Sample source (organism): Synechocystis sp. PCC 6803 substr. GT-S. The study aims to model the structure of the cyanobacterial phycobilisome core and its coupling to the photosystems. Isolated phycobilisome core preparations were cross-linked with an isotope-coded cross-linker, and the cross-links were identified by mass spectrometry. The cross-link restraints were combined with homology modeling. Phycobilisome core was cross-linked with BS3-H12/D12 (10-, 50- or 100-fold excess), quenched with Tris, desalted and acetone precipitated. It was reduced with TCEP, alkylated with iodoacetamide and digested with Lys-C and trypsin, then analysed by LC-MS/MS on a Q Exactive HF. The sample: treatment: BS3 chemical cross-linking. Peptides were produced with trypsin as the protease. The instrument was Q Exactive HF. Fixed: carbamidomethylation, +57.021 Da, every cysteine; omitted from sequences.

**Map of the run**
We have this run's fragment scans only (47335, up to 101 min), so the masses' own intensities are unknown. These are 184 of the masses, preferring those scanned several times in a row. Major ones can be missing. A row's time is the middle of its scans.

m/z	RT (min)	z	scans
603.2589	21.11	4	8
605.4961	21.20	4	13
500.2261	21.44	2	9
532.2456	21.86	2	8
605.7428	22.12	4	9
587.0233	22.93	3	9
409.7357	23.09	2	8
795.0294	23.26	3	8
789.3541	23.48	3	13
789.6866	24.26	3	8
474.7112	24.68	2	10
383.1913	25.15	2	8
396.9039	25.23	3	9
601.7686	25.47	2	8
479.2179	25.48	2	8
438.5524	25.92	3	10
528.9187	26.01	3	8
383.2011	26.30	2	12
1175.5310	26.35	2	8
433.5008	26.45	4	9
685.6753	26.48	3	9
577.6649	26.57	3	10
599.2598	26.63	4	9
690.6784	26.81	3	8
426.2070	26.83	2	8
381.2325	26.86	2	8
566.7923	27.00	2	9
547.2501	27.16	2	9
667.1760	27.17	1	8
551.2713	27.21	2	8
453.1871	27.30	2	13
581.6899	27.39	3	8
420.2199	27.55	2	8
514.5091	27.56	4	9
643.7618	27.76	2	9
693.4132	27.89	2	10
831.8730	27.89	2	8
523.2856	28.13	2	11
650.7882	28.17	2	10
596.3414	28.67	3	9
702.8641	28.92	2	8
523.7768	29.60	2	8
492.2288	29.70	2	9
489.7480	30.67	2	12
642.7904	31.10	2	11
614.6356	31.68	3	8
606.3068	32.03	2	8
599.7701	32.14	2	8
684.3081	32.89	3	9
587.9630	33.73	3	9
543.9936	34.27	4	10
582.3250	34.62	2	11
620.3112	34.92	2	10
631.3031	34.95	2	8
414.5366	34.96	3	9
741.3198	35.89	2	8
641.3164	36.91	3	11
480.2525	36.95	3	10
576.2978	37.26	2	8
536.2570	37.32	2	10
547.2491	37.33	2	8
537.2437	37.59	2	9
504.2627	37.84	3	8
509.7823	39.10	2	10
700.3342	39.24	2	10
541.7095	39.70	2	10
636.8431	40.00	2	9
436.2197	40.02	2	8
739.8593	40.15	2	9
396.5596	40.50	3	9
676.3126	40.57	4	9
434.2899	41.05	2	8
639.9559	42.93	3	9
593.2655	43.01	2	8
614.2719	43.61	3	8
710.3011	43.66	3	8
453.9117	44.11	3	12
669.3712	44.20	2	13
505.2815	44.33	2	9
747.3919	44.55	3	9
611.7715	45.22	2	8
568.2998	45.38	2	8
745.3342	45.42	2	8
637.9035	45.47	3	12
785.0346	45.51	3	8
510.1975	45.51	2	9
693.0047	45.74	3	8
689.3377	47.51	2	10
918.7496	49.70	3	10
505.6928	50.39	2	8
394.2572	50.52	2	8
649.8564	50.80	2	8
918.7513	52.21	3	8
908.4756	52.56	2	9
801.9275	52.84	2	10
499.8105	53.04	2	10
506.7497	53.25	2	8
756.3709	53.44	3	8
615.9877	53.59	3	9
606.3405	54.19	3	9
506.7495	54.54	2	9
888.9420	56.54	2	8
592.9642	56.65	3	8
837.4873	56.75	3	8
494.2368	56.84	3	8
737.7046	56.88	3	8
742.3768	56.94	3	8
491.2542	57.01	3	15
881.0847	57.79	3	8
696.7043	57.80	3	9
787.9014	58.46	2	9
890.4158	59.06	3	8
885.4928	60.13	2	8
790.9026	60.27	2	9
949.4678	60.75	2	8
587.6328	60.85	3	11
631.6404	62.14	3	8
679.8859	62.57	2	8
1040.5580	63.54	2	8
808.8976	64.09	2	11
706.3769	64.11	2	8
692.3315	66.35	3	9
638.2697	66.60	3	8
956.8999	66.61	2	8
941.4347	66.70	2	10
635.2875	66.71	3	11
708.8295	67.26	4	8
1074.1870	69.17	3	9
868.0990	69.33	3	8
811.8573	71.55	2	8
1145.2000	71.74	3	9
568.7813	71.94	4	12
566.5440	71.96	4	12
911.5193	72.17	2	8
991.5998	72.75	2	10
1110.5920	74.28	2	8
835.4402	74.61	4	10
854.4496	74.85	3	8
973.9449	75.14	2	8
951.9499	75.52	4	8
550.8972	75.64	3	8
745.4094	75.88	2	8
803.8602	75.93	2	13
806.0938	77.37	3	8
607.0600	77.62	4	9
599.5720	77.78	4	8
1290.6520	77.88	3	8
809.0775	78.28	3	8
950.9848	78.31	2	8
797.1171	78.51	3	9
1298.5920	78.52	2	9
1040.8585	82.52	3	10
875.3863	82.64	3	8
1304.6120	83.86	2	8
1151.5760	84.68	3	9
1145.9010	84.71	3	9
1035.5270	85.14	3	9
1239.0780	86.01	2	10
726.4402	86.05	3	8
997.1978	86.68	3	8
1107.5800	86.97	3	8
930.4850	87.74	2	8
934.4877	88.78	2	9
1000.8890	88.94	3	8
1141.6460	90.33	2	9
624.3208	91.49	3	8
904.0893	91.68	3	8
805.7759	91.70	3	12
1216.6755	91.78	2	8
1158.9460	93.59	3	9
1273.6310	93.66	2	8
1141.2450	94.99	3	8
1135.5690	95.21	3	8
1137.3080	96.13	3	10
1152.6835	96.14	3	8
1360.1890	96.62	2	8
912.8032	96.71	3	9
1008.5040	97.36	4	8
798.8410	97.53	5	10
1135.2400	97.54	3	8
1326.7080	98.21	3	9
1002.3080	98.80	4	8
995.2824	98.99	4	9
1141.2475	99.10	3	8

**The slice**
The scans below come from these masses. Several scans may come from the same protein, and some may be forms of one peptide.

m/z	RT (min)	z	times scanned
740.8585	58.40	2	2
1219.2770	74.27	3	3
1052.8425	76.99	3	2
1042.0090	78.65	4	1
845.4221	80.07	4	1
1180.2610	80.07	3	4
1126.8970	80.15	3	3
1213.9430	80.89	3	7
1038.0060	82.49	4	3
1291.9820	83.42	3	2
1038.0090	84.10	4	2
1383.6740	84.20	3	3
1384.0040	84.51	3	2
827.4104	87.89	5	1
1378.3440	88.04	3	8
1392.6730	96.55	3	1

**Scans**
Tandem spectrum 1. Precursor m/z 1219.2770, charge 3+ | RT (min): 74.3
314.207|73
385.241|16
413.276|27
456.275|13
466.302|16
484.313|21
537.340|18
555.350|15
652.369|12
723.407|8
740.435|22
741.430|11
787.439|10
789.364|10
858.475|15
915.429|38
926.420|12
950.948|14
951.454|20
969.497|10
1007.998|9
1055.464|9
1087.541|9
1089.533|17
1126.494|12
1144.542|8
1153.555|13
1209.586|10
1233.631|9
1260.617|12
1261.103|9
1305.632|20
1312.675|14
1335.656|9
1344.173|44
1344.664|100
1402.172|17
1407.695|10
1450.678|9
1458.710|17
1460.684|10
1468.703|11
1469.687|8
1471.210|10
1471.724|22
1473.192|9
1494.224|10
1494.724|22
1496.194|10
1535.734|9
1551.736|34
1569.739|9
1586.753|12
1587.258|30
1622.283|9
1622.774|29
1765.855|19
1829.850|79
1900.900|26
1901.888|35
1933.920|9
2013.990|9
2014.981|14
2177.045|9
Hits: {"TIVVAANANDPATLQYLAPYTGATLAEHFM(ox)YQGK": "99%"}
Source protein: ATP synthase subunit alpha (atpA, P27179)
Labelled peaks:
b3 314.207
b4 413.276
b5-H2O 466.302
b5 484.313
b6-H2O 537.340
b6 555.350
b7-NH3 652.369
b8-NH3 723.407
b8 740.435
y6 789.364
y16++ 915.429
y7 926.420
y17++ 950.948
y17++ isotope 951.454
b10 969.497
y8 1055.464
y9 1126.494
y20-NH3++ 1144.542
y21++ 1209.586
y24-NH3++ 1335.656
y24++ 1344.173
y24++ isotope 1344.664
y13-H2O 1450.678
y26++ 1458.710
y13 1468.703
y27++ 1494.224
y27++ isotope 1494.724
y14-H2O 1551.736
y14 1569.739
y29++ 1586.753
y29++ isotope 1587.258
y30++ 1622.283
y30++ isotope 1622.774
y16-CH4SO 1765.855
y16 1829.850
y17 1900.900
y17 isotope 1901.888
y18 2013.990
y18 isotope 2014.981
y19 2177.045

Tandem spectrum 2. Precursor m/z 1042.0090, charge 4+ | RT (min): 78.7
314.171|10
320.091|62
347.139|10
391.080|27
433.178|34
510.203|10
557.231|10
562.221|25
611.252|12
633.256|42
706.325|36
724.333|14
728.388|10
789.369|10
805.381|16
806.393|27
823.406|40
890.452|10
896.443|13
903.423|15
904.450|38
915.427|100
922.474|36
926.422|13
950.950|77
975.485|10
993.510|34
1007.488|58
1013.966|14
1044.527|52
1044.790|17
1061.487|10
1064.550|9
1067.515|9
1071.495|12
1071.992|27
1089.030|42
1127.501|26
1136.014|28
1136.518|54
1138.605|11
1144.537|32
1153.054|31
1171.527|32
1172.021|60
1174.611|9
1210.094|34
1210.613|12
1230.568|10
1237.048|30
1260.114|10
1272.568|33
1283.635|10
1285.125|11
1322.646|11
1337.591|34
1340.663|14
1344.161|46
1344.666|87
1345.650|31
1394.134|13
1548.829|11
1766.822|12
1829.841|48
Against scan 1, the neutral mass is about 509.20 Da heavier. Recurring here: scan 1's y6, y7, y16, y16++, y17++ and y24++. Shifted by that mass: scan 1's b3 to 823.406 (b8 here), b4 to 922.474 (b9 here), b5 to 993.510 (b10 here), b6 to 1064.550 (b11 here).
Hits: {"GAM(ox)AYTIVVAANANDPATLQYLAPYTGATLAEHFM(ox)YQGK": "90%"}
Source protein: ATP synthase subunit alpha (atpA, P27179)
Labelled peaks:
internal LAE 314.171
b4 347.139
b5 510.203
b6 611.252
y12++ 706.325
b7 724.333
y6 789.369
b8-H2O 805.381
b8 823.406
y24+++ 896.443
b9-H2O 904.450
y16++ 915.427
b9 922.474
y7 926.422
y17++ 950.950
b10-H2O 975.485
b10 993.510
y18++ 1007.488
b11 1064.550
y19++ 1089.030
y20-NH3++ 1144.537
y20++ 1153.054
y22++ 1260.114
y11-H2O 1322.646
y24++ 1344.161
y24++ isotope 1344.666
b14-H2O 1345.650
y16 1829.841

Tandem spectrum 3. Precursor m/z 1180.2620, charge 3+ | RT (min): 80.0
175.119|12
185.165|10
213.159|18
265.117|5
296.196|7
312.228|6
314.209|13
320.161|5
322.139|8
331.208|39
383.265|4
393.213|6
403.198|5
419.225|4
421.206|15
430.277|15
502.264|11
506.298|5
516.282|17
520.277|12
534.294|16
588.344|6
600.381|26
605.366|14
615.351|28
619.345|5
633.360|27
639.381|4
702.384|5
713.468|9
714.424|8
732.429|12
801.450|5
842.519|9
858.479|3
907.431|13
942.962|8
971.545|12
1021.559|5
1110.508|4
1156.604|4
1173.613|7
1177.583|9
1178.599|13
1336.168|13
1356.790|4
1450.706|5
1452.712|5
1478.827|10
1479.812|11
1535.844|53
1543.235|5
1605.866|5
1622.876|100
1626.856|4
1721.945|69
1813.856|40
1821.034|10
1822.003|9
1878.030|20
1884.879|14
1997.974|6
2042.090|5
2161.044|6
Hits: {"IVVAANANDPATLQYLAPYTGATLAEHFMYQGK": "90%"}
Source protein: ATP synthase subunit alpha (atpA, P27179)
Labelled peaks:
a2 185.165
b2 213.159
b3 312.228
b4 383.265
b7 639.381
y16++ 907.431
y17++ 942.962
y9 1110.508
y24++ 1336.168
y26++ 1450.706
y13 1452.712
y28++ 1543.235
y16 1813.856
y17 1884.879
y18 1997.974
y19 2161.044

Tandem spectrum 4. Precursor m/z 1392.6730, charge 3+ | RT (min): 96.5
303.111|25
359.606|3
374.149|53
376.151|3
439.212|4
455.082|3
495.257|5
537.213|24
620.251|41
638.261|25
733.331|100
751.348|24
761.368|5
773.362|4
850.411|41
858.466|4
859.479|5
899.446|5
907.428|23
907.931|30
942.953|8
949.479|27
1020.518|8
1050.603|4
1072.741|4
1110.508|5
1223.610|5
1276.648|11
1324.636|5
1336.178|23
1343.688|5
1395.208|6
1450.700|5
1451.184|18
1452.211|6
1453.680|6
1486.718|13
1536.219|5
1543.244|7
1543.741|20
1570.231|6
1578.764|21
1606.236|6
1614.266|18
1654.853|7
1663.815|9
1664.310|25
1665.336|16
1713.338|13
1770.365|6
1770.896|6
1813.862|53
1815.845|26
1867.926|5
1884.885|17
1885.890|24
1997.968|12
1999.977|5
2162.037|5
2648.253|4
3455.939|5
Compared with scan 3, the neutral mass is about 637.23 Da heavier. The peaks in common include scan 3's y16, y16++, y17, y17++, y18, y24++, y26++ and y28++. Shifted by that mass: that scan's b2 to 850.411 (b8 here), b3 to 949.479 (b9 here), b4 to 1020.518 (b10 here).
Hits: {"(carb)-GAMAYTIVVAANANDPATLQYLAPYTGATLAEHFMYQGK": "90%"}
Source protein: ATP synthase subunit alpha (atpA, P27179)
Labelled peaks:
b3 303.111
b4 374.149
y4 495.257
b5 537.213
b6-H2O 620.251
b6 638.261
b7-H2O 733.331
b7 751.348
y6 773.362
b8 850.411
y16++ 907.428
y16++ isotope 907.931
y17++ 942.953
b9 949.479
b10 1020.518
y9 1110.508
y10 1223.610
b13 1276.648
y11 1324.636
y24++ 1336.178
y26++ 1450.700
y28++ 1543.244
y28++ isotope 1543.741
y29-NH3++ 1570.231
y29++ 1578.764
y30++ 1614.266
y31++ 1663.815
y31++ isotope 1664.310
y32++ 1713.338
y16 1813.862
y17 1884.885
y17 isotope 1885.890
y18 1997.968
b21-NH3 2162.037

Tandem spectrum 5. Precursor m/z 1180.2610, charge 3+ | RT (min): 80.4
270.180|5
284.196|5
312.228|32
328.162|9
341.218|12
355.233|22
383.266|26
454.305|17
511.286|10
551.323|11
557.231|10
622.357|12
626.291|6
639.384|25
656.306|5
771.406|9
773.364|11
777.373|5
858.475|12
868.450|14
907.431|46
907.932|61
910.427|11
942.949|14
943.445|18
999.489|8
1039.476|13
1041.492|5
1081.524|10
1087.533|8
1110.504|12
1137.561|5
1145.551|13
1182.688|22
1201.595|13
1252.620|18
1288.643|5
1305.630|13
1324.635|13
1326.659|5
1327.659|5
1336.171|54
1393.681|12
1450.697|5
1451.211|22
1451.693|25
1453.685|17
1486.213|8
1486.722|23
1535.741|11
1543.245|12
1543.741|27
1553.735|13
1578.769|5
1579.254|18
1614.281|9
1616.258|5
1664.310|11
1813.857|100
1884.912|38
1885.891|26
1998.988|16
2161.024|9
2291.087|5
Same precursor as scan 3 and at about the same time. Shared peaks include scan 3's y16, y16++, y17, y17++, y19, y24++, y26++ and y28++.
Hits: {"IVVAANANDPATLQYLAPYTGATLAEHFMYQGK": "99%"}
Source protein: ATP synthase subunit alpha (atpA, P27179)
Labelled peaks:
internal VVA 270.180
b3 312.228
internal AANA 328.162
internal VVAA 341.218
b4 383.266
b5 454.305
internal PATLQ 511.286
b6-NH3 551.323
b7-NH3 622.357
y5 626.291
b7 639.384
y6 773.364
y14++ 777.373
b9 868.450
y16++ 907.431
y16++ isotope 907.932
y7 910.427
y17++ 942.949
y17++ isotope 943.445
y18++ 999.489
y8 1039.476
y9 1110.504
y21++ 1201.595
y11 1324.635
y24-NH3++ 1327.659
y24++ 1336.171
y25++ 1393.681
y26++ 1450.697
y27++ 1486.213
y27++ isotope 1486.722
y14-H2O 1535.741
y28++ 1543.245
y28++ isotope 1543.741
y14 1553.735
y29++ 1578.769
y30++ 1614.281
y16 1813.857
y17 1884.912
y19 2161.024

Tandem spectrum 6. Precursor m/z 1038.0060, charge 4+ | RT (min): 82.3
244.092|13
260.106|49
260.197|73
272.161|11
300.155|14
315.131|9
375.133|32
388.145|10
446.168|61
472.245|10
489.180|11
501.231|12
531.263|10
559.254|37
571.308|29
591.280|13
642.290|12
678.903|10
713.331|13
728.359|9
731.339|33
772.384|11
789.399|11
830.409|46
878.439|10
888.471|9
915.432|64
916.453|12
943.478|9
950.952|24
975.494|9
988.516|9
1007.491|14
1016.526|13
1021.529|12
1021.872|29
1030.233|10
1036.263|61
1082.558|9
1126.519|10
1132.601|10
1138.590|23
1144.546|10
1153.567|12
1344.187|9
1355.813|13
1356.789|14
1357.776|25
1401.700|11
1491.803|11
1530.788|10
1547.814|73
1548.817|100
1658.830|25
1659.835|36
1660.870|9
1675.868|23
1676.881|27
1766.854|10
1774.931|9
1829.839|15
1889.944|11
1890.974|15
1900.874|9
Against scan 2, the neutral mass is about 16.01 Da lighter. Shared peaks include scan 2's y16, y16++, y17++, y18++ and y24++.
Hits: {"GAMAYTIVVAANANDPATLQYLAPYTGATLAEHFM(ox)YQGK": "60%", "anything else": "40%"}
Source protein: ATP synthase subunit alpha (atpA, P27179), if the peptide is right
Labelled peaks:
b3 260.106
y5 642.290
b8-H2O 789.399
b9-H2O 888.471
y16++ 915.432
y17++ 950.952
y18-CH4SO++ 975.494
y18++ 1007.491
y9 1126.519
y20-NH3++ 1144.546
y24++ 1344.187
y25++ 1401.700
y16 1829.839
y17 1900.874

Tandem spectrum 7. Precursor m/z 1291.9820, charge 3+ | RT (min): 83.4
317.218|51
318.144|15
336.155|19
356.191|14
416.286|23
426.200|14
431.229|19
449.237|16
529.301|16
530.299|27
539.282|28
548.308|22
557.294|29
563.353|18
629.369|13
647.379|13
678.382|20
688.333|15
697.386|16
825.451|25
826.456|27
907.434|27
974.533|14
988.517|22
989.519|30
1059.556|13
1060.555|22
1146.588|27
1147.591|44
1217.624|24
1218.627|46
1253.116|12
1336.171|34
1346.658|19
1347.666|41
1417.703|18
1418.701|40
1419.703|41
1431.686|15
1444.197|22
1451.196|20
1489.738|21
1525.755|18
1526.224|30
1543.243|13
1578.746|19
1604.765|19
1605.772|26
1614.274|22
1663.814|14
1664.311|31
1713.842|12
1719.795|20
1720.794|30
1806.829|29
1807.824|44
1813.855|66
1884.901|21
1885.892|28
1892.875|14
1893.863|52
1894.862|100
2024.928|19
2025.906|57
Compared with scan 3, this peptide measures about 335.16 Da heavier. Shared peaks include scan 3's y16, y16++, y17, y24++ and y28++. Shifted by that mass: that scan's b2 to 548.308 (b5 here), b3 to 647.379 (b6 here), b7 to 974.533 (b10 here).
Hits: {"AYTIVVAANANDPATLQYLAPYTGATLAEHFMYQGK": "90%"}
Source protein: ATP synthase subunit alpha (atpA, P27179)
Labelled peaks:
b3-H2O 318.144
b3 336.155
internal VAAN 356.191
b4-H2O 431.229
b4 449.237
b5-H2O 530.299
b5 548.308
b6-H2O 629.369
b6 647.379
y16++ 907.434
b10 974.533
y24++ 1336.171
y28++ 1543.243
y29++ 1578.746
y30-NH3++ 1605.772
y30++ 1614.274
y31++ 1663.814
y31++ isotope 1664.311
y16 1813.855
y17 1884.901
y17 isotope 1885.892

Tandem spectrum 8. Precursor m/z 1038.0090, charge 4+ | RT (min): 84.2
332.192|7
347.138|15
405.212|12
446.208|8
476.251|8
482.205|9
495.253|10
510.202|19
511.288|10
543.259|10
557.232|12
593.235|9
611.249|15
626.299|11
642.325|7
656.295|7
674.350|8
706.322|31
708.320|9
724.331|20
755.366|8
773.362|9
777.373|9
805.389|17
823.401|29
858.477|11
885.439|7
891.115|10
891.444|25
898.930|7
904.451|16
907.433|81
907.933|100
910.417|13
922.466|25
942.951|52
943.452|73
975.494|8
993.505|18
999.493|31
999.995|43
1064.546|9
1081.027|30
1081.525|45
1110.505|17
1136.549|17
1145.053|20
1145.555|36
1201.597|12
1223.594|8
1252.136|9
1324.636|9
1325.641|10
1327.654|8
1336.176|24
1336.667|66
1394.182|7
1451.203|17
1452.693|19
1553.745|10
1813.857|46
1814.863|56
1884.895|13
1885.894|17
Relative to scan 2, this peptide measures about 16.00 Da lighter. The peaks in common include scan 2's b4, b5, b6, b7, b8, b9, b10 and b11. Shifted by that mass, divided by the ion's charge: scan 2's y6 to 773.362, y7 to 910.417, y16 to 1813.857, y16++ to 907.433, y17++ to 942.951.
Hits: {"GAM(ox)AYTIVVAANANDPATLQYLAPYTGATLAEHFMYQGK": "99%"}
Source protein: ATP synthase subunit alpha (atpA, P27179)
Labelled peaks:
y3 332.192
b4 347.138
internal LQY 405.212
internal QYLA 476.251
a5 482.205
y4 495.253
b5 510.202
internal PATLQ 511.288
b6-H2O 593.235
b6 611.249
y5 626.299
internal PATLQY 674.350
b7-H2O 706.322
b7 724.331
y6 773.362
y14++ 777.373
b8-H2O 805.389
b8 823.401
b9-CH4SO 858.477
y24+++ 891.115
y24+++ isotope 891.444
y16-NH3++ 898.930
b9-H2O 904.451
y16++ 907.433
y16++ isotope 907.933
y7 910.417
b9 922.466
y17++ 942.951
y17++ isotope 943.452
b10-H2O 975.494
b10 993.505
y18++ 999.493
y18++ isotope 999.995
b11 1064.546
y19++ 1081.027
y19++ isotope 1081.525
y9 1110.505
y20-NH3++ 1136.549
y20++ 1145.053
y20++ isotope 1145.555
y21++ 1201.597
y10 1223.594
y11 1324.636
y11 isotope 1325.641
y24-NH3++ 1327.654
y24++ 1336.176
y24++ isotope 1336.667
y13 1452.693
y14 1553.745
y16 1813.857
y16 isotope 1814.863
y17 1884.895
y17 isotope 1885.894

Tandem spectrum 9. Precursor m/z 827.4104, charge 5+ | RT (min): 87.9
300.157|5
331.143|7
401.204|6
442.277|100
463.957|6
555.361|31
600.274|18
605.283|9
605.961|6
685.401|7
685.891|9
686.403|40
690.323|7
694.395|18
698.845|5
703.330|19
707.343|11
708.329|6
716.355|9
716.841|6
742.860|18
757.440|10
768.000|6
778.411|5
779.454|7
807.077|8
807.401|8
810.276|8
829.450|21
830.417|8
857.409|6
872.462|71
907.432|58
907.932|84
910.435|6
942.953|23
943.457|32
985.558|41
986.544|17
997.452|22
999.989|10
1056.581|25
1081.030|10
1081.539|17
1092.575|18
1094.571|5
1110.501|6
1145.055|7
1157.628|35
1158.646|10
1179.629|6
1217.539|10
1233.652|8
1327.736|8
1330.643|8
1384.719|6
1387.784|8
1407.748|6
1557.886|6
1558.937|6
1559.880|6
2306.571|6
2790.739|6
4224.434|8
Against scan 8, this peptide measures about 15.99 Da lighter. Recurring here: that scan's y7, y9, y16++, y17++, y19++ and y20++. Shifted by that mass: that scan's b4 to 331.143, b7 to 708.329, b8 to 807.401.
Hits: {"GAMAYTIVVAANANDPATLQYLAPYTGATLAEHFMYQGK": "90%"}
Source protein: ATP synthase subunit alpha (atpA, P27179)
Labelled peaks:
b4 331.143
y16+++ 605.283
b7-H2O 690.323
b7 708.329
b8 807.401
y16++ 907.432
y16++ isotope 907.932
y7 910.435
y17++ 942.953
y17++ isotope 943.457
y19++ 1081.030
y19++ isotope 1081.539
y9 1110.501
y20++ 1145.055
b13 1233.652
b14-NH3 1330.643

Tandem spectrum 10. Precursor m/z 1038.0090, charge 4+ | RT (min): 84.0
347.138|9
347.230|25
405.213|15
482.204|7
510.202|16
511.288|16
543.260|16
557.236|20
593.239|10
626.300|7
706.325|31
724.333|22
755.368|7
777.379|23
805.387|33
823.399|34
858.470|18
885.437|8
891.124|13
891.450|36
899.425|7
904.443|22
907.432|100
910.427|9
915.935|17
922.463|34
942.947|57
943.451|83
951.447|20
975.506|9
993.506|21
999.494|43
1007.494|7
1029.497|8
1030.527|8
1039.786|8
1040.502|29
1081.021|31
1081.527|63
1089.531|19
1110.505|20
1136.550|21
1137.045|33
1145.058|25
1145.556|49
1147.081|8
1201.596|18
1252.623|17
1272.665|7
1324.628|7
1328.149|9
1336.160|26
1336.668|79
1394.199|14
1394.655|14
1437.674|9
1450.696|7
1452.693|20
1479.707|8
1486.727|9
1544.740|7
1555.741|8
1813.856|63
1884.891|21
Same precursor as scan 8 and at about the same time. The peaks in common include scan 8's y17, y17++, y18++, y19++, y20++, y21++, y24++ and y24+++.
Hits: {"GAM(ox)AYTIVVAANANDPATLQYLAPYTGATLAEHFMYQGK": "99%"}
Source protein: ATP synthase subunit alpha (atpA, P27179)
Labelled peaks:
b4 347.138
internal LQY 405.213
a5 482.204
b5 510.202
internal PATLQ 511.288
b6-H2O 593.239
y5 626.300
b7-H2O 706.325
b7 724.333
y14++ 777.379
b8-H2O 805.387
b8 823.399
b9-CH4SO 858.470
y24+++ 891.124
y16++ 907.432
y7 910.427
b9 922.463
y17++ 942.947
y17++ isotope 943.451
b10-H2O 975.506
b10 993.506
y18++ 999.494
y19++ 1081.021
y19++ isotope 1081.527
y9 1110.505
y20-NH3++ 1136.550
y20-NH3++ isotope 1137.045
y20++ 1145.058
y20++ isotope 1145.556
y21++ 1201.596
y11 1324.628
y24++ 1336.160
y24++ isotope 1336.668
y26++ 1450.696
y13 1452.693
y16 1813.856
y17 1884.891

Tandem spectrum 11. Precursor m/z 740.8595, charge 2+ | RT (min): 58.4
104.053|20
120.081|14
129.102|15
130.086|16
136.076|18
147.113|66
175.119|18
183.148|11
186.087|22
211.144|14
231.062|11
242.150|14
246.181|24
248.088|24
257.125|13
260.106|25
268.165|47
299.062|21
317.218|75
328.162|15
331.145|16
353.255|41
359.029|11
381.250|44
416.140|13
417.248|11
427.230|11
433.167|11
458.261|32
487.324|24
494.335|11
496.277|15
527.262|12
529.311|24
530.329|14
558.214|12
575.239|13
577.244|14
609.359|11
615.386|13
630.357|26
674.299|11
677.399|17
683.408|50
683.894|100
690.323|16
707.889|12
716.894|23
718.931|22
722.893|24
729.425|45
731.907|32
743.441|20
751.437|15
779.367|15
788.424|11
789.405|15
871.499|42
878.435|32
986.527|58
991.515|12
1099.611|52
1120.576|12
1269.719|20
Hits: {"GAMAYTIVVAANAND": "90%"}
Source protein: ATP synthase subunit alpha (atpA, P27179)
Labelled peaks:
immonium M 104.053
immonium Y 136.076
y2-NH3 231.062
y2 248.088
b3 260.106
b4 331.145
y4-NH3 416.140
y4 433.167
y6-NH3 558.214
y6 575.239
b6-H2O 577.244
y7 674.299
b7-H2O 690.323
b8-H2O 789.405

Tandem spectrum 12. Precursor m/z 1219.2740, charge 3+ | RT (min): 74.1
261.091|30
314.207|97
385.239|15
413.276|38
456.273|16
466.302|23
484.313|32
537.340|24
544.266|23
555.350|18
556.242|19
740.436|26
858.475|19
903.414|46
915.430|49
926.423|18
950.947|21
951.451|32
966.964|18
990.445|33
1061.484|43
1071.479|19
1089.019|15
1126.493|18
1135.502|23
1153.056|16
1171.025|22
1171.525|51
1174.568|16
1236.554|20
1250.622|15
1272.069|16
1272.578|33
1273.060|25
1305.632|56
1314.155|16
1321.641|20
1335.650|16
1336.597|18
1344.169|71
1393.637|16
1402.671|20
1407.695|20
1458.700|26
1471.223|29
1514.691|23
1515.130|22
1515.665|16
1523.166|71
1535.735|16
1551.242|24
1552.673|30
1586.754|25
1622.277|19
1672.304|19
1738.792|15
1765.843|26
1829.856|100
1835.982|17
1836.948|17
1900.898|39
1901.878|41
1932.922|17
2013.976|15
The same precursor as scan 1 and at about the same time. Shared peaks include scan 1's y16++, y17, y17++, y18, y24++, y26++, y29++ and y30++.
Hits: {"TIVVAANANDPATLQYLAPYTGATLAEHFM(ox)YQGK": "85%", "anything else": "15%"}
Source protein: ATP synthase subunit alpha (atpA, P27179)
Labelled peaks:
b3 314.207
b4 413.276
b5-H2O 466.302
b5 484.313
b6-H2O 537.340
b6 555.350
b8 740.436
y16++ 915.430
y7 926.423
y17++ 950.947
y17++ isotope 951.451
y19++ 1089.019
y9 1126.493
y20++ 1153.056
y24-NH3++ 1335.650
y24++ 1344.169
y26++ 1458.700
y28++ 1551.242
y29++ 1586.754
y30++ 1622.277
y16 1829.856
y17 1900.898
y18 2013.976

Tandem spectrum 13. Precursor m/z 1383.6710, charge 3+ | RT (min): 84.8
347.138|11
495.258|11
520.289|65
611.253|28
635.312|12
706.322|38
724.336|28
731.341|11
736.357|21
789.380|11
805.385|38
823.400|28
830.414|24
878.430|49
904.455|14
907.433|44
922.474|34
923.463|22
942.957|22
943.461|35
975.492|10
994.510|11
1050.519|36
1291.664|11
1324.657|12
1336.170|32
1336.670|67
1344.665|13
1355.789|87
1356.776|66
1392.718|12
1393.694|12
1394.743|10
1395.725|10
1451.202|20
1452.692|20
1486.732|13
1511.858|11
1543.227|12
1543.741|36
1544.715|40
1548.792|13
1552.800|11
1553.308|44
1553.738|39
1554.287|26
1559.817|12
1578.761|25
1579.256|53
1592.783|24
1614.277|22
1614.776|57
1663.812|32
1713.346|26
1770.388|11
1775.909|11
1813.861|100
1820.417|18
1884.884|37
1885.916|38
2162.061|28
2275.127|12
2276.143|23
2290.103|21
Same neutral mass as scan 8, in a different charge state. Shared peaks include scan 8's y11, y13, y14, y16, y16++, y17, y17++ and y24++.
Hits: {"GAM(ox)AYTIVVAANANDPATLQYLAPYTGATLAEHFMYQGK": "90%"}
Source protein: ATP synthase subunit alpha (atpA, P27179)
Labelled peaks:
b4 347.138
y4 495.258
b6 611.253
b7-H2O 706.322
b7 724.336
b8-H2O 805.385
b8 823.400
b9-H2O 904.455
y16++ 907.433
b9 922.474
y17++ 942.957
y17++ isotope 943.461
b10-H2O 975.492
y11 1324.657
y24++ 1336.170
y24++ isotope 1336.670
y25++ 1393.694
y13 1452.692
y28++ 1543.227
y28++ isotope 1543.741
y14 1553.738
y29++ 1578.761
y29++ isotope 1579.256
y30++ 1614.277
y30++ isotope 1614.776
y31++ 1663.812
y32++ 1713.346
y16 1813.861
y34++ 1820.417
y17 1884.884

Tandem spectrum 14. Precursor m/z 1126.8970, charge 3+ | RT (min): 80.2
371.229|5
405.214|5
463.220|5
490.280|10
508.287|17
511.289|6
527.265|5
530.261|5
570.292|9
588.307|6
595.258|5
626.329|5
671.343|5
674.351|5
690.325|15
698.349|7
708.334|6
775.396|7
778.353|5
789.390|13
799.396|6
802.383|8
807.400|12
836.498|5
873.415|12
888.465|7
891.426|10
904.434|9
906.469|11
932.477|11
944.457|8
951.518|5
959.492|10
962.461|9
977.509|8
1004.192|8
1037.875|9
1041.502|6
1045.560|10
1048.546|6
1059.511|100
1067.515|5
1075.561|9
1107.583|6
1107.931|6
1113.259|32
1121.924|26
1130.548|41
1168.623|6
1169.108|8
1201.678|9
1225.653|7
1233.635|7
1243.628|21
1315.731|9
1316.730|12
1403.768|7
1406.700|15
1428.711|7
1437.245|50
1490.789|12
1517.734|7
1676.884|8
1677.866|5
Relative to scan 9, this peptide measures about 754.35 Da lighter. Shared peaks include that scan's b7, b8 and b13. Moved by the same mass, divided by the ion's charge: scan 9's y16++ to 530.261 (y10++ here).
Hits: {"GAMAYTIVVAANANDPATLQYLAPYTGATLAEH": "90%"}
Source protein: ATP synthase subunit alpha (atpA, P27179)
Labelled peaks:
internal LQY 405.214
internal PATLQ 511.289
y10++ 530.261
y5 570.292
b6 595.258
internal PATLQY 674.351
b7-H2O 690.325
y7 698.349
b7 708.334
b8-H2O 789.390
y8 799.396
b8 807.400
b9-H2O 888.465
b9 906.469
y9-H2O 944.457
b10-H2O 959.492
y9 962.461
b10 977.509
y10-H2O 1041.502
b11 1048.546
y10 1059.511
y11 1130.548
b13 1233.635
y12 1243.628
y13 1406.700
y14-NH3 1517.734

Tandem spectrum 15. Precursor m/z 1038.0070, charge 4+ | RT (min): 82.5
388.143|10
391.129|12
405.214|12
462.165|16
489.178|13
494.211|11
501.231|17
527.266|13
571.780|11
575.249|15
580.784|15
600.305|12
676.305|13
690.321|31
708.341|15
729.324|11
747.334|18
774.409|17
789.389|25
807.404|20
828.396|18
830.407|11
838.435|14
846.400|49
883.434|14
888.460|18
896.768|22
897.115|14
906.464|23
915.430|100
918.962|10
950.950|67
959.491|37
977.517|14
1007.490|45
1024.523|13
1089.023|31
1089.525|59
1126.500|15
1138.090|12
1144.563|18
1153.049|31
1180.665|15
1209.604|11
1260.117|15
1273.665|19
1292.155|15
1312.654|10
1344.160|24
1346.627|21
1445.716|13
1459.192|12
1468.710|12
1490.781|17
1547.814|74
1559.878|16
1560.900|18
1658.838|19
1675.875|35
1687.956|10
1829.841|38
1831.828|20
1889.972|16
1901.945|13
Relative to scan 2, the neutral mass is about 16.01 Da lighter. Recurring here: that scan's y16, y16++, y17++, y18++, y19++, y20++, y22++ and y24++. Moved by the same mass: scan 2's b7 to 708.341, b8 to 807.404, b9 to 906.464, b10 to 977.517.
Hits: {"GAMAYTIVVAANANDPATLQYLAPYTGATLAEHFM(ox)YQGK": "90%"}
Source protein: ATP synthase subunit alpha (atpA, P27179)
Labelled peaks:
internal LQY 405.214
b5 494.211
b7-H2O 690.321
b7 708.341
b8-H2O 789.389
b8 807.404
y16-CH4SO++ 883.434
b9-H2O 888.460
b9 906.464
y16++ 915.430
y17++ 950.950
b10-H2O 959.491
b10 977.517
y18++ 1007.490
y19++ 1089.023
y19++ isotope 1089.525
y9 1126.500
y20++ 1153.049
y21++ 1209.604
y22++ 1260.117
y24++ 1344.160
y13 1468.710
y16 1829.841

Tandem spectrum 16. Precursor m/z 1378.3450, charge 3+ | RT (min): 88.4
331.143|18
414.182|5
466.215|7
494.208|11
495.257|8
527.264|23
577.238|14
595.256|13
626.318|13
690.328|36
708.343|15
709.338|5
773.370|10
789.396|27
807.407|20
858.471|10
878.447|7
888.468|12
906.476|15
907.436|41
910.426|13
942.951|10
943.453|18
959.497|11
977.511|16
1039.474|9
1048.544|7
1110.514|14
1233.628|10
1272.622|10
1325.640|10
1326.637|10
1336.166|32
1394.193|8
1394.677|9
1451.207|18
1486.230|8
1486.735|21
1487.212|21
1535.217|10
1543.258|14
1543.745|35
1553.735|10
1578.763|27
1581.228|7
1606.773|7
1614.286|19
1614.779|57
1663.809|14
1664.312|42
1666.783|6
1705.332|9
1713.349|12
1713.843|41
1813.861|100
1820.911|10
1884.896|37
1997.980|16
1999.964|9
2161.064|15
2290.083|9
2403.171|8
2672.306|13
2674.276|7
Same neutral mass as scan 9, in a different charge state and at about the same time. Shared peaks include that scan's b4, b7, b8, b13, y7, y9, y16++ and y17++.
Hits: {"GAMAYTIVVAANANDPATLQYLAPYTGATLAEHFMYQGK": "99%"}
Source protein: ATP synthase subunit alpha (atpA, P27179)
Labelled peaks:
b4 331.143
a5 466.215
b5 494.208
y4 495.257
b6-H2O 577.238
b6 595.256
b7-H2O 690.328
b7 708.343
y6 773.370
b8-H2O 789.396
b8 807.407
b9-H2O 888.468
b9 906.476
y16++ 907.436
y7 910.426
y17++ 942.951
y17++ isotope 943.453
b10-H2O 959.497
b10 977.511
y8 1039.474
b11 1048.544
y9 1110.514
b13 1233.628
y24++ 1336.166
y27++ 1486.230
y27++ isotope 1486.735
y28++ 1543.258
y14 1553.735
y29++ 1578.763
y30++ 1614.286
y30++ isotope 1614.779
y31++ 1663.809
y31++ isotope 1664.312
y32++ 1713.349
b18-H2O 1713.843
y16 1813.861
y17 1884.896
y18 1997.980
y19 2161.064

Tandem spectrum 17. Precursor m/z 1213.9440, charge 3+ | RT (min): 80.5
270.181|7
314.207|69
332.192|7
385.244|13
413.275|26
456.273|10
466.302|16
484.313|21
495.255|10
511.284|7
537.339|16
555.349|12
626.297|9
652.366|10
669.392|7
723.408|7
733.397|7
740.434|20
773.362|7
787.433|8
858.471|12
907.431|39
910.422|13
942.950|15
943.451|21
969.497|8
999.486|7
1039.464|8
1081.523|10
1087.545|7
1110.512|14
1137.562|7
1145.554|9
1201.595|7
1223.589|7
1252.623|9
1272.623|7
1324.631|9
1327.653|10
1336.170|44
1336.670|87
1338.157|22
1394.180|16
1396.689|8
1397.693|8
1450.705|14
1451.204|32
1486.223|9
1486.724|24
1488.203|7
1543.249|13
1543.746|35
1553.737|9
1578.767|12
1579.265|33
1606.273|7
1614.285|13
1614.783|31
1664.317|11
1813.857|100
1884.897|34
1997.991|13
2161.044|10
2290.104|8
Relative to scan 12, the neutral mass is about 15.99 Da lighter. Shared peaks include that scan's b3, b4, b5, b6 and b8. Shifted by that mass, divided by the ion's charge: that scan's y7 to 910.422, y9 to 1110.512, y16 to 1813.857, y16++ to 907.431, y17 to 1884.897.
Hits: {"TIVVAANANDPATLQYLAPYTGATLAEHFMYQGK": "99%"}
Source protein: ATP synthase subunit alpha (atpA, P27179)
Labelled peaks:
internal VVA 270.181
b3 314.207
y3 332.192
b4 413.275
b5-H2O 466.302
b5 484.313
y4 495.255
internal PATLQ 511.284
b6-H2O 537.339
b6 555.349
y5 626.297
b7-NH3 652.366
b7 669.392
b8-NH3 723.408
b8 740.434
y6 773.362
y16++ 907.431
y7 910.422
y17++ 942.950
y17++ isotope 943.451
b10 969.497
y18++ 999.486
y8 1039.464
y9 1110.512
y21++ 1201.595
y10 1223.589
y11 1324.631
y24-NH3++ 1327.653
y24++ 1336.170
y24++ isotope 1336.670
y26++ 1450.705
y26++ isotope 1451.204
y27++ 1486.223
y27++ isotope 1486.724
y28++ 1543.249
y28++ isotope 1543.746
y14 1553.737
y29++ 1578.767
y29++ isotope 1579.265
y30++ 1614.285
y30++ isotope 1614.783
y16 1813.857
y17 1884.897
y18 1997.991
y19 2161.044

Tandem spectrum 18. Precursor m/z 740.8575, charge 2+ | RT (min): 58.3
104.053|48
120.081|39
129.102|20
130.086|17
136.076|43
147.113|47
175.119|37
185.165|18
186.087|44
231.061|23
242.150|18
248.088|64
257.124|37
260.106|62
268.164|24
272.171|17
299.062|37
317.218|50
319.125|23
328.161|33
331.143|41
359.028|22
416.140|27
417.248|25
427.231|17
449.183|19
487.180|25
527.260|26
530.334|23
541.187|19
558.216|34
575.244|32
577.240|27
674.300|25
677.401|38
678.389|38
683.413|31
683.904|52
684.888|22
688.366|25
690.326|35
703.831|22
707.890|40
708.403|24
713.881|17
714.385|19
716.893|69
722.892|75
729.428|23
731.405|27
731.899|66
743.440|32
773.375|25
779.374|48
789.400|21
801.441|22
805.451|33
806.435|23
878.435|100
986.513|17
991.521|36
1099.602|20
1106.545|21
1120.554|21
Same precursor as scan 11 and at about the same time. Recurring here: that scan's b3, b4, y2 and y6.
Hits: {"GAMAYTIVVAANAND": "99%"}
Source protein: ATP synthase subunit alpha (atpA, P27179)
Labelled peaks:
immonium M 104.053
immonium Y 136.076
y2-NH3 231.061
internal VAA 242.150
y2 248.088
internal AAN 257.124
b3 260.106
y3 319.125
internal AANA 328.161
b4 331.143
y4-NH3 416.140
y5-NH3 487.180
y6-NH3 558.216
y6 575.244
b6-H2O 577.240
b7-H2O 690.326
y8 773.375
b8-H2O 789.400

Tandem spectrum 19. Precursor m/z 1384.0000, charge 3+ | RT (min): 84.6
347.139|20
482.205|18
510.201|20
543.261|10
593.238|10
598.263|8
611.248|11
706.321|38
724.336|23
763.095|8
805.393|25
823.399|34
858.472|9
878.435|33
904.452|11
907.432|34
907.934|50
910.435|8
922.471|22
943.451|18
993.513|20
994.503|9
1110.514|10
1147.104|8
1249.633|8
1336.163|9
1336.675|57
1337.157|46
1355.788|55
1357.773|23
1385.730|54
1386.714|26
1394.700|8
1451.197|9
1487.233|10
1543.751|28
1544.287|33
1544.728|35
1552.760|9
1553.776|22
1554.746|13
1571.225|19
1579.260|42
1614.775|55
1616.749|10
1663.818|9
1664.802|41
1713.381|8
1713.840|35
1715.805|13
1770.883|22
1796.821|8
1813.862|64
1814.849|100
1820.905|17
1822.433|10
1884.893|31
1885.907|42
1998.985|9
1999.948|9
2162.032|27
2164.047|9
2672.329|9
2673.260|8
Hits: none found

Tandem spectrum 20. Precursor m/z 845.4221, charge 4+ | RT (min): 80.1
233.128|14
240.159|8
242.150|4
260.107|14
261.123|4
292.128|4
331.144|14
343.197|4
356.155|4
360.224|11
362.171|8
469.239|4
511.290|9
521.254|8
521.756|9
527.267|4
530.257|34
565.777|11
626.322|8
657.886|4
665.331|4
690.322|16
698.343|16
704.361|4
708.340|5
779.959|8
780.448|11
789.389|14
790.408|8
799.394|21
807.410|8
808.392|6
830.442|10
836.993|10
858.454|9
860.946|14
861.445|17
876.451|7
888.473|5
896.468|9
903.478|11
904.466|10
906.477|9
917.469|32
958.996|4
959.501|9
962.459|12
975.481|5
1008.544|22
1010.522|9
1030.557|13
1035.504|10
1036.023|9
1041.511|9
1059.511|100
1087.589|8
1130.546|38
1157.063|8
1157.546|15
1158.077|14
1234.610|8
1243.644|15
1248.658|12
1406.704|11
Same neutral mass as scan 14, in a different charge state and at about the same time. Recurring here: that scan's y7, y8, y9, y10, y10++, y11, y12 and y13.
Hits: {"GAMAYTIVVAANANDPATLQYLAPYTGATLAEH": "90%"}
Source protein: ATP synthase subunit alpha (atpA, P27179)
Labelled peaks:
internal PY-CO 233.128
internal LQ 242.150
b3 260.107
internal PY 261.123
internal QY 292.128
b4 331.144
internal TLQ 343.197
y3 356.155
internal PYT 362.171
y4 469.239
internal PATLQ 511.290
y10-H2O++ 521.254
y10-H2O++ isotope 521.756
y10++ 530.257
y11++ 565.777
b7-H2O 690.322
y7 698.343
b7 708.340
b8-H2O 789.389
y8 799.394
b8 807.410
b9-H2O 888.473
b9 906.477
y18++ 958.996
b10-H2O 959.501
y9 962.459
b11-H2O 1030.557
y10-H2O 1041.511
y10 1059.511
y11 1130.546
y22-H2O++ 1157.063
y22-NH3++ 1157.546
y12 1243.644
y13 1406.704

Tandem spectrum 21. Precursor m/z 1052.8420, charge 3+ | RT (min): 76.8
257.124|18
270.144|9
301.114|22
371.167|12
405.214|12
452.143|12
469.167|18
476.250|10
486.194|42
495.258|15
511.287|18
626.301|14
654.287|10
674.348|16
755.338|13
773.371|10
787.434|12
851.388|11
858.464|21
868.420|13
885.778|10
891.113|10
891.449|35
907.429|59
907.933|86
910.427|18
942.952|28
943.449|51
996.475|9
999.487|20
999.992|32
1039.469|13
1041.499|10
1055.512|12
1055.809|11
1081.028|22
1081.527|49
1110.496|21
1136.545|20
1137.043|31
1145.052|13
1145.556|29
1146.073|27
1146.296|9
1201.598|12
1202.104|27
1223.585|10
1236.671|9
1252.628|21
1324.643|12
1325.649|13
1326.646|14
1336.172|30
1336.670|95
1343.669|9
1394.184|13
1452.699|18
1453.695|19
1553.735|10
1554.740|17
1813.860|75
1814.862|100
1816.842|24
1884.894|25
Compared with scan 5, the neutral mass is about 382.26 Da lighter. Recurring here: scan 5's y14, y16, y16++, y17, y17++, y18++, y21++ and y24++. Shifted by that mass: that scan's b7 to 257.124 (b3 here), b9 to 486.194 (b5 here).
Hits: {"ANANDPATLQYLAPYTGATLAEHFMYQGK": "99%"}
Source protein: ATP synthase subunit alpha (atpA, P27179)
Labelled peaks:
b3 257.124
internal PAT 270.144
internal AND 301.114
b4 371.167
internal LQY 405.214
b5-NH3 469.167
internal QYLA 476.250
b5 486.194
y4 495.258
internal PATLQ 511.287
y5 626.301
b7 654.287
internal PATLQY 674.348
b8 755.338
y6 773.371
b9-NH3 851.388
b9 868.420
y16++ 907.429
y16++ isotope 907.933
y7 910.427
y17++ 942.952
y17++ isotope 943.449
b10 996.475
y18++ 999.487
y18++ isotope 999.992
y8 1039.469
y19++ 1081.028
y19++ isotope 1081.527
y9 1110.496
y20-NH3++ 1136.545
y20-NH3++ isotope 1137.043
y20++ 1145.052
y20++ isotope 1145.556
y21++ 1201.598
y21++ isotope 1202.104
y10 1223.585
y11 1324.643
b13-H2O 1325.649
b13-NH3 1326.646
y24++ 1336.172
b13 1343.669
y13 1452.699
y13 isotope 1453.695
y14 1553.735
y14 isotope 1554.740
y16 1813.860
b18-H2O 1814.862
y17 1884.894

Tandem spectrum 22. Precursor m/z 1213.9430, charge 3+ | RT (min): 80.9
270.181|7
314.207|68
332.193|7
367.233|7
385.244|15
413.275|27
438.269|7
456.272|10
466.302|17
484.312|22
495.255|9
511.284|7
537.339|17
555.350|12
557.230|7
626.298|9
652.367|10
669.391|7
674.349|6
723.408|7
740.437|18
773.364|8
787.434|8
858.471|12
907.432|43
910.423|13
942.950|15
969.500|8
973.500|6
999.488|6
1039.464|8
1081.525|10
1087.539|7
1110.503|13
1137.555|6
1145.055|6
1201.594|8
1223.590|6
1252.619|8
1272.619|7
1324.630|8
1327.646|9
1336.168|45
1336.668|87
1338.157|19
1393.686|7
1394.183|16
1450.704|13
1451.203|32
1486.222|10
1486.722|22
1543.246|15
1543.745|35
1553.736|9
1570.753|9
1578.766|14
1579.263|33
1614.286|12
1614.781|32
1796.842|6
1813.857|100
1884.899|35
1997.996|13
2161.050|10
The same precursor as scan 17 and at about the same time. Shared peaks include scan 17's y19, y21++, y24++, y26++, y27++, y28++, y29++ and y30++.
Hits: {"TIVVAANANDPATLQYLAPYTGATLAEHFMYQGK": "99%"}
Source protein: ATP synthase subunit alpha (atpA, P27179)
Labelled peaks:
internal VVA 270.181
b3 314.207
y3 332.193
b4 413.275
b5-H2O 466.302
b5 484.312
y4 495.255
internal PATLQ 511.284
b6-H2O 537.339
b6 555.350
y5 626.298
b7-NH3 652.367
b7 669.391
internal PATLQY 674.349
b8-NH3 723.408
b8 740.437
y6 773.364
y16++ 907.432
y7 910.423
y17++ 942.950
b10 969.500
y18++ 999.488
y8 1039.464
y9 1110.503
y20++ 1145.055
y21++ 1201.594
y10 1223.590
y11 1324.630
y24-NH3++ 1327.646
y24++ 1336.168
y24++ isotope 1336.668
y25++ 1393.686
y25++ isotope 1394.183
y26++ 1450.704
y26++ isotope 1451.203
y27++ 1486.222
y27++ isotope 1486.722
y28++ 1543.246
y28++ isotope 1543.745
y14 1553.736
y29++ 1578.766
y29++ isotope 1579.263
y30++ 1614.286
y30++ isotope 1614.781
y16-NH3 1796.842
y16 1813.857
y17 1884.899
y18 1997.996
y19 2161.050

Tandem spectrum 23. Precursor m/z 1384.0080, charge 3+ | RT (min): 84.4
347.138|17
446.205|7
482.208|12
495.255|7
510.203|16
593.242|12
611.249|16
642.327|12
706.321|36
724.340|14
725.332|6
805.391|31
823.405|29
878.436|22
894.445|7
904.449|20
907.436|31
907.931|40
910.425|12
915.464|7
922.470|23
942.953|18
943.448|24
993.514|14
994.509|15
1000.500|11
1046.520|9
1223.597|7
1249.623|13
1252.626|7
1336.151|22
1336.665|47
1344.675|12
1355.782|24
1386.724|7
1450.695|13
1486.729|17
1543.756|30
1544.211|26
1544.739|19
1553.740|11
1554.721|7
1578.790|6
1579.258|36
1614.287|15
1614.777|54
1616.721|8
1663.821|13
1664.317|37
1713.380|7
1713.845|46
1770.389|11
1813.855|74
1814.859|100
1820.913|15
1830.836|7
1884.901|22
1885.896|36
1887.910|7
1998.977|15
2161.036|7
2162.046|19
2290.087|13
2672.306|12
Hits: {"GAM(ox)AYTIVVAANANDPATLQ(deam)YLAPYTGATLAEHFMYQGK": "40%", "anything else": "60%"}
Source protein: ATP synthase subunit alpha (atpA, P27179), if the peptide is right
Labelled peaks:
b4 347.138
b5-CH4SO 446.205
a5 482.208
y4 495.255
b5 510.203
b6-H2O 593.242
b6 611.249
b7-H2O 706.321
b7 724.340
b8-H2O 805.391
b8 823.405
b9-H2O 904.449
y16++ 907.436
y16++ isotope 907.931
y7 910.425
b9 922.470
y17++ 942.953
y17++ isotope 943.448
b10 993.514
b10 isotope 994.509
b11-H2O 1046.520
y10 1223.597
b13 1249.623
y22++ 1252.626
y24++ 1336.665
y27++ 1486.729
y28++ 1543.756
y14 1553.740
y29++ 1579.258
y30++ 1614.777
y31++ 1664.317
y32++ 1713.845
y33++ 1770.389
y16 1813.855
y16 isotope 1814.859
y34++ 1820.913
y17 1884.901
y17 isotope 1885.896
y19 2161.036
y20 2290.087
y24 2672.306

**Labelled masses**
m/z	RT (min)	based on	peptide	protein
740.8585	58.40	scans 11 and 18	GAMAYTIVVAANAND	atpA
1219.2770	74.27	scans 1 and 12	TIVVAANANDPATLQYLAPYTGATLAEHFM(ox)YQGK	atpA
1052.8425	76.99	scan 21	ANANDPATLQYLAPYTGATLAEHFMYQGK	atpA
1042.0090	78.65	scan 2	GAM(ox)AYTIVVAANANDPATLQYLAPYTGATLAEHFM(ox)YQGK	atpA
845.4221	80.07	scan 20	GAMAYTIVVAANANDPATLQYLAPYTGATLAEH	atpA
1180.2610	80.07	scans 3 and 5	IVVAANANDPATLQYLAPYTGATLAEHFMYQGK	atpA
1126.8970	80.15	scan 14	GAMAYTIVVAANANDPATLQYLAPYTGATLAEH	atpA
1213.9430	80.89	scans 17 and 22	TIVVAANANDPATLQYLAPYTGATLAEHFMYQGK	atpA
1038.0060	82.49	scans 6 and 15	GAMAYTIVVAANANDPATLQYLAPYTGATLAEHFM(ox)YQGK	atpA
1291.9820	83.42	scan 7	AYTIVVAANANDPATLQYLAPYTGATLAEHFMYQGK	atpA
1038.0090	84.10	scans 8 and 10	GAM(ox)AYTIVVAANANDPATLQYLAPYTGATLAEHFMYQGK	atpA
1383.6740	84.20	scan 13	GAM(ox)AYTIVVAANANDPATLQYLAPYTGATLAEHFMYQGK	atpA
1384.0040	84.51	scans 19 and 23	GAM(ox)AYTIVVAANANDPATLQ(deam)YLAPYTGATLAEHFMYQGK (only a guess)	atpA, if the peptide is right
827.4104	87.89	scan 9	GAMAYTIVVAANANDPATLQYLAPYTGATLAEHFMYQGK	atpA
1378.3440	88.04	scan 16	GAMAYTIVVAANANDPATLQYLAPYTGATLAEHFMYQGK	atpA
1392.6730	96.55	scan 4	(carb)-GAMAYTIVVAANANDPATLQYLAPYTGATLAEHFMYQGK	atpA

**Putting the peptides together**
- Scans 1, 2, 3, 4, 5, 7, 8, 9, 10, 11, 12, 13, 14, 15, 16, 17, 18, 20, 21 and 22: 7 peptides of ATP synthase subunit alpha (atpA, P27179). These scans cover residues 217-255 of its 503 residues. Scans 6 and 23 may belong here too.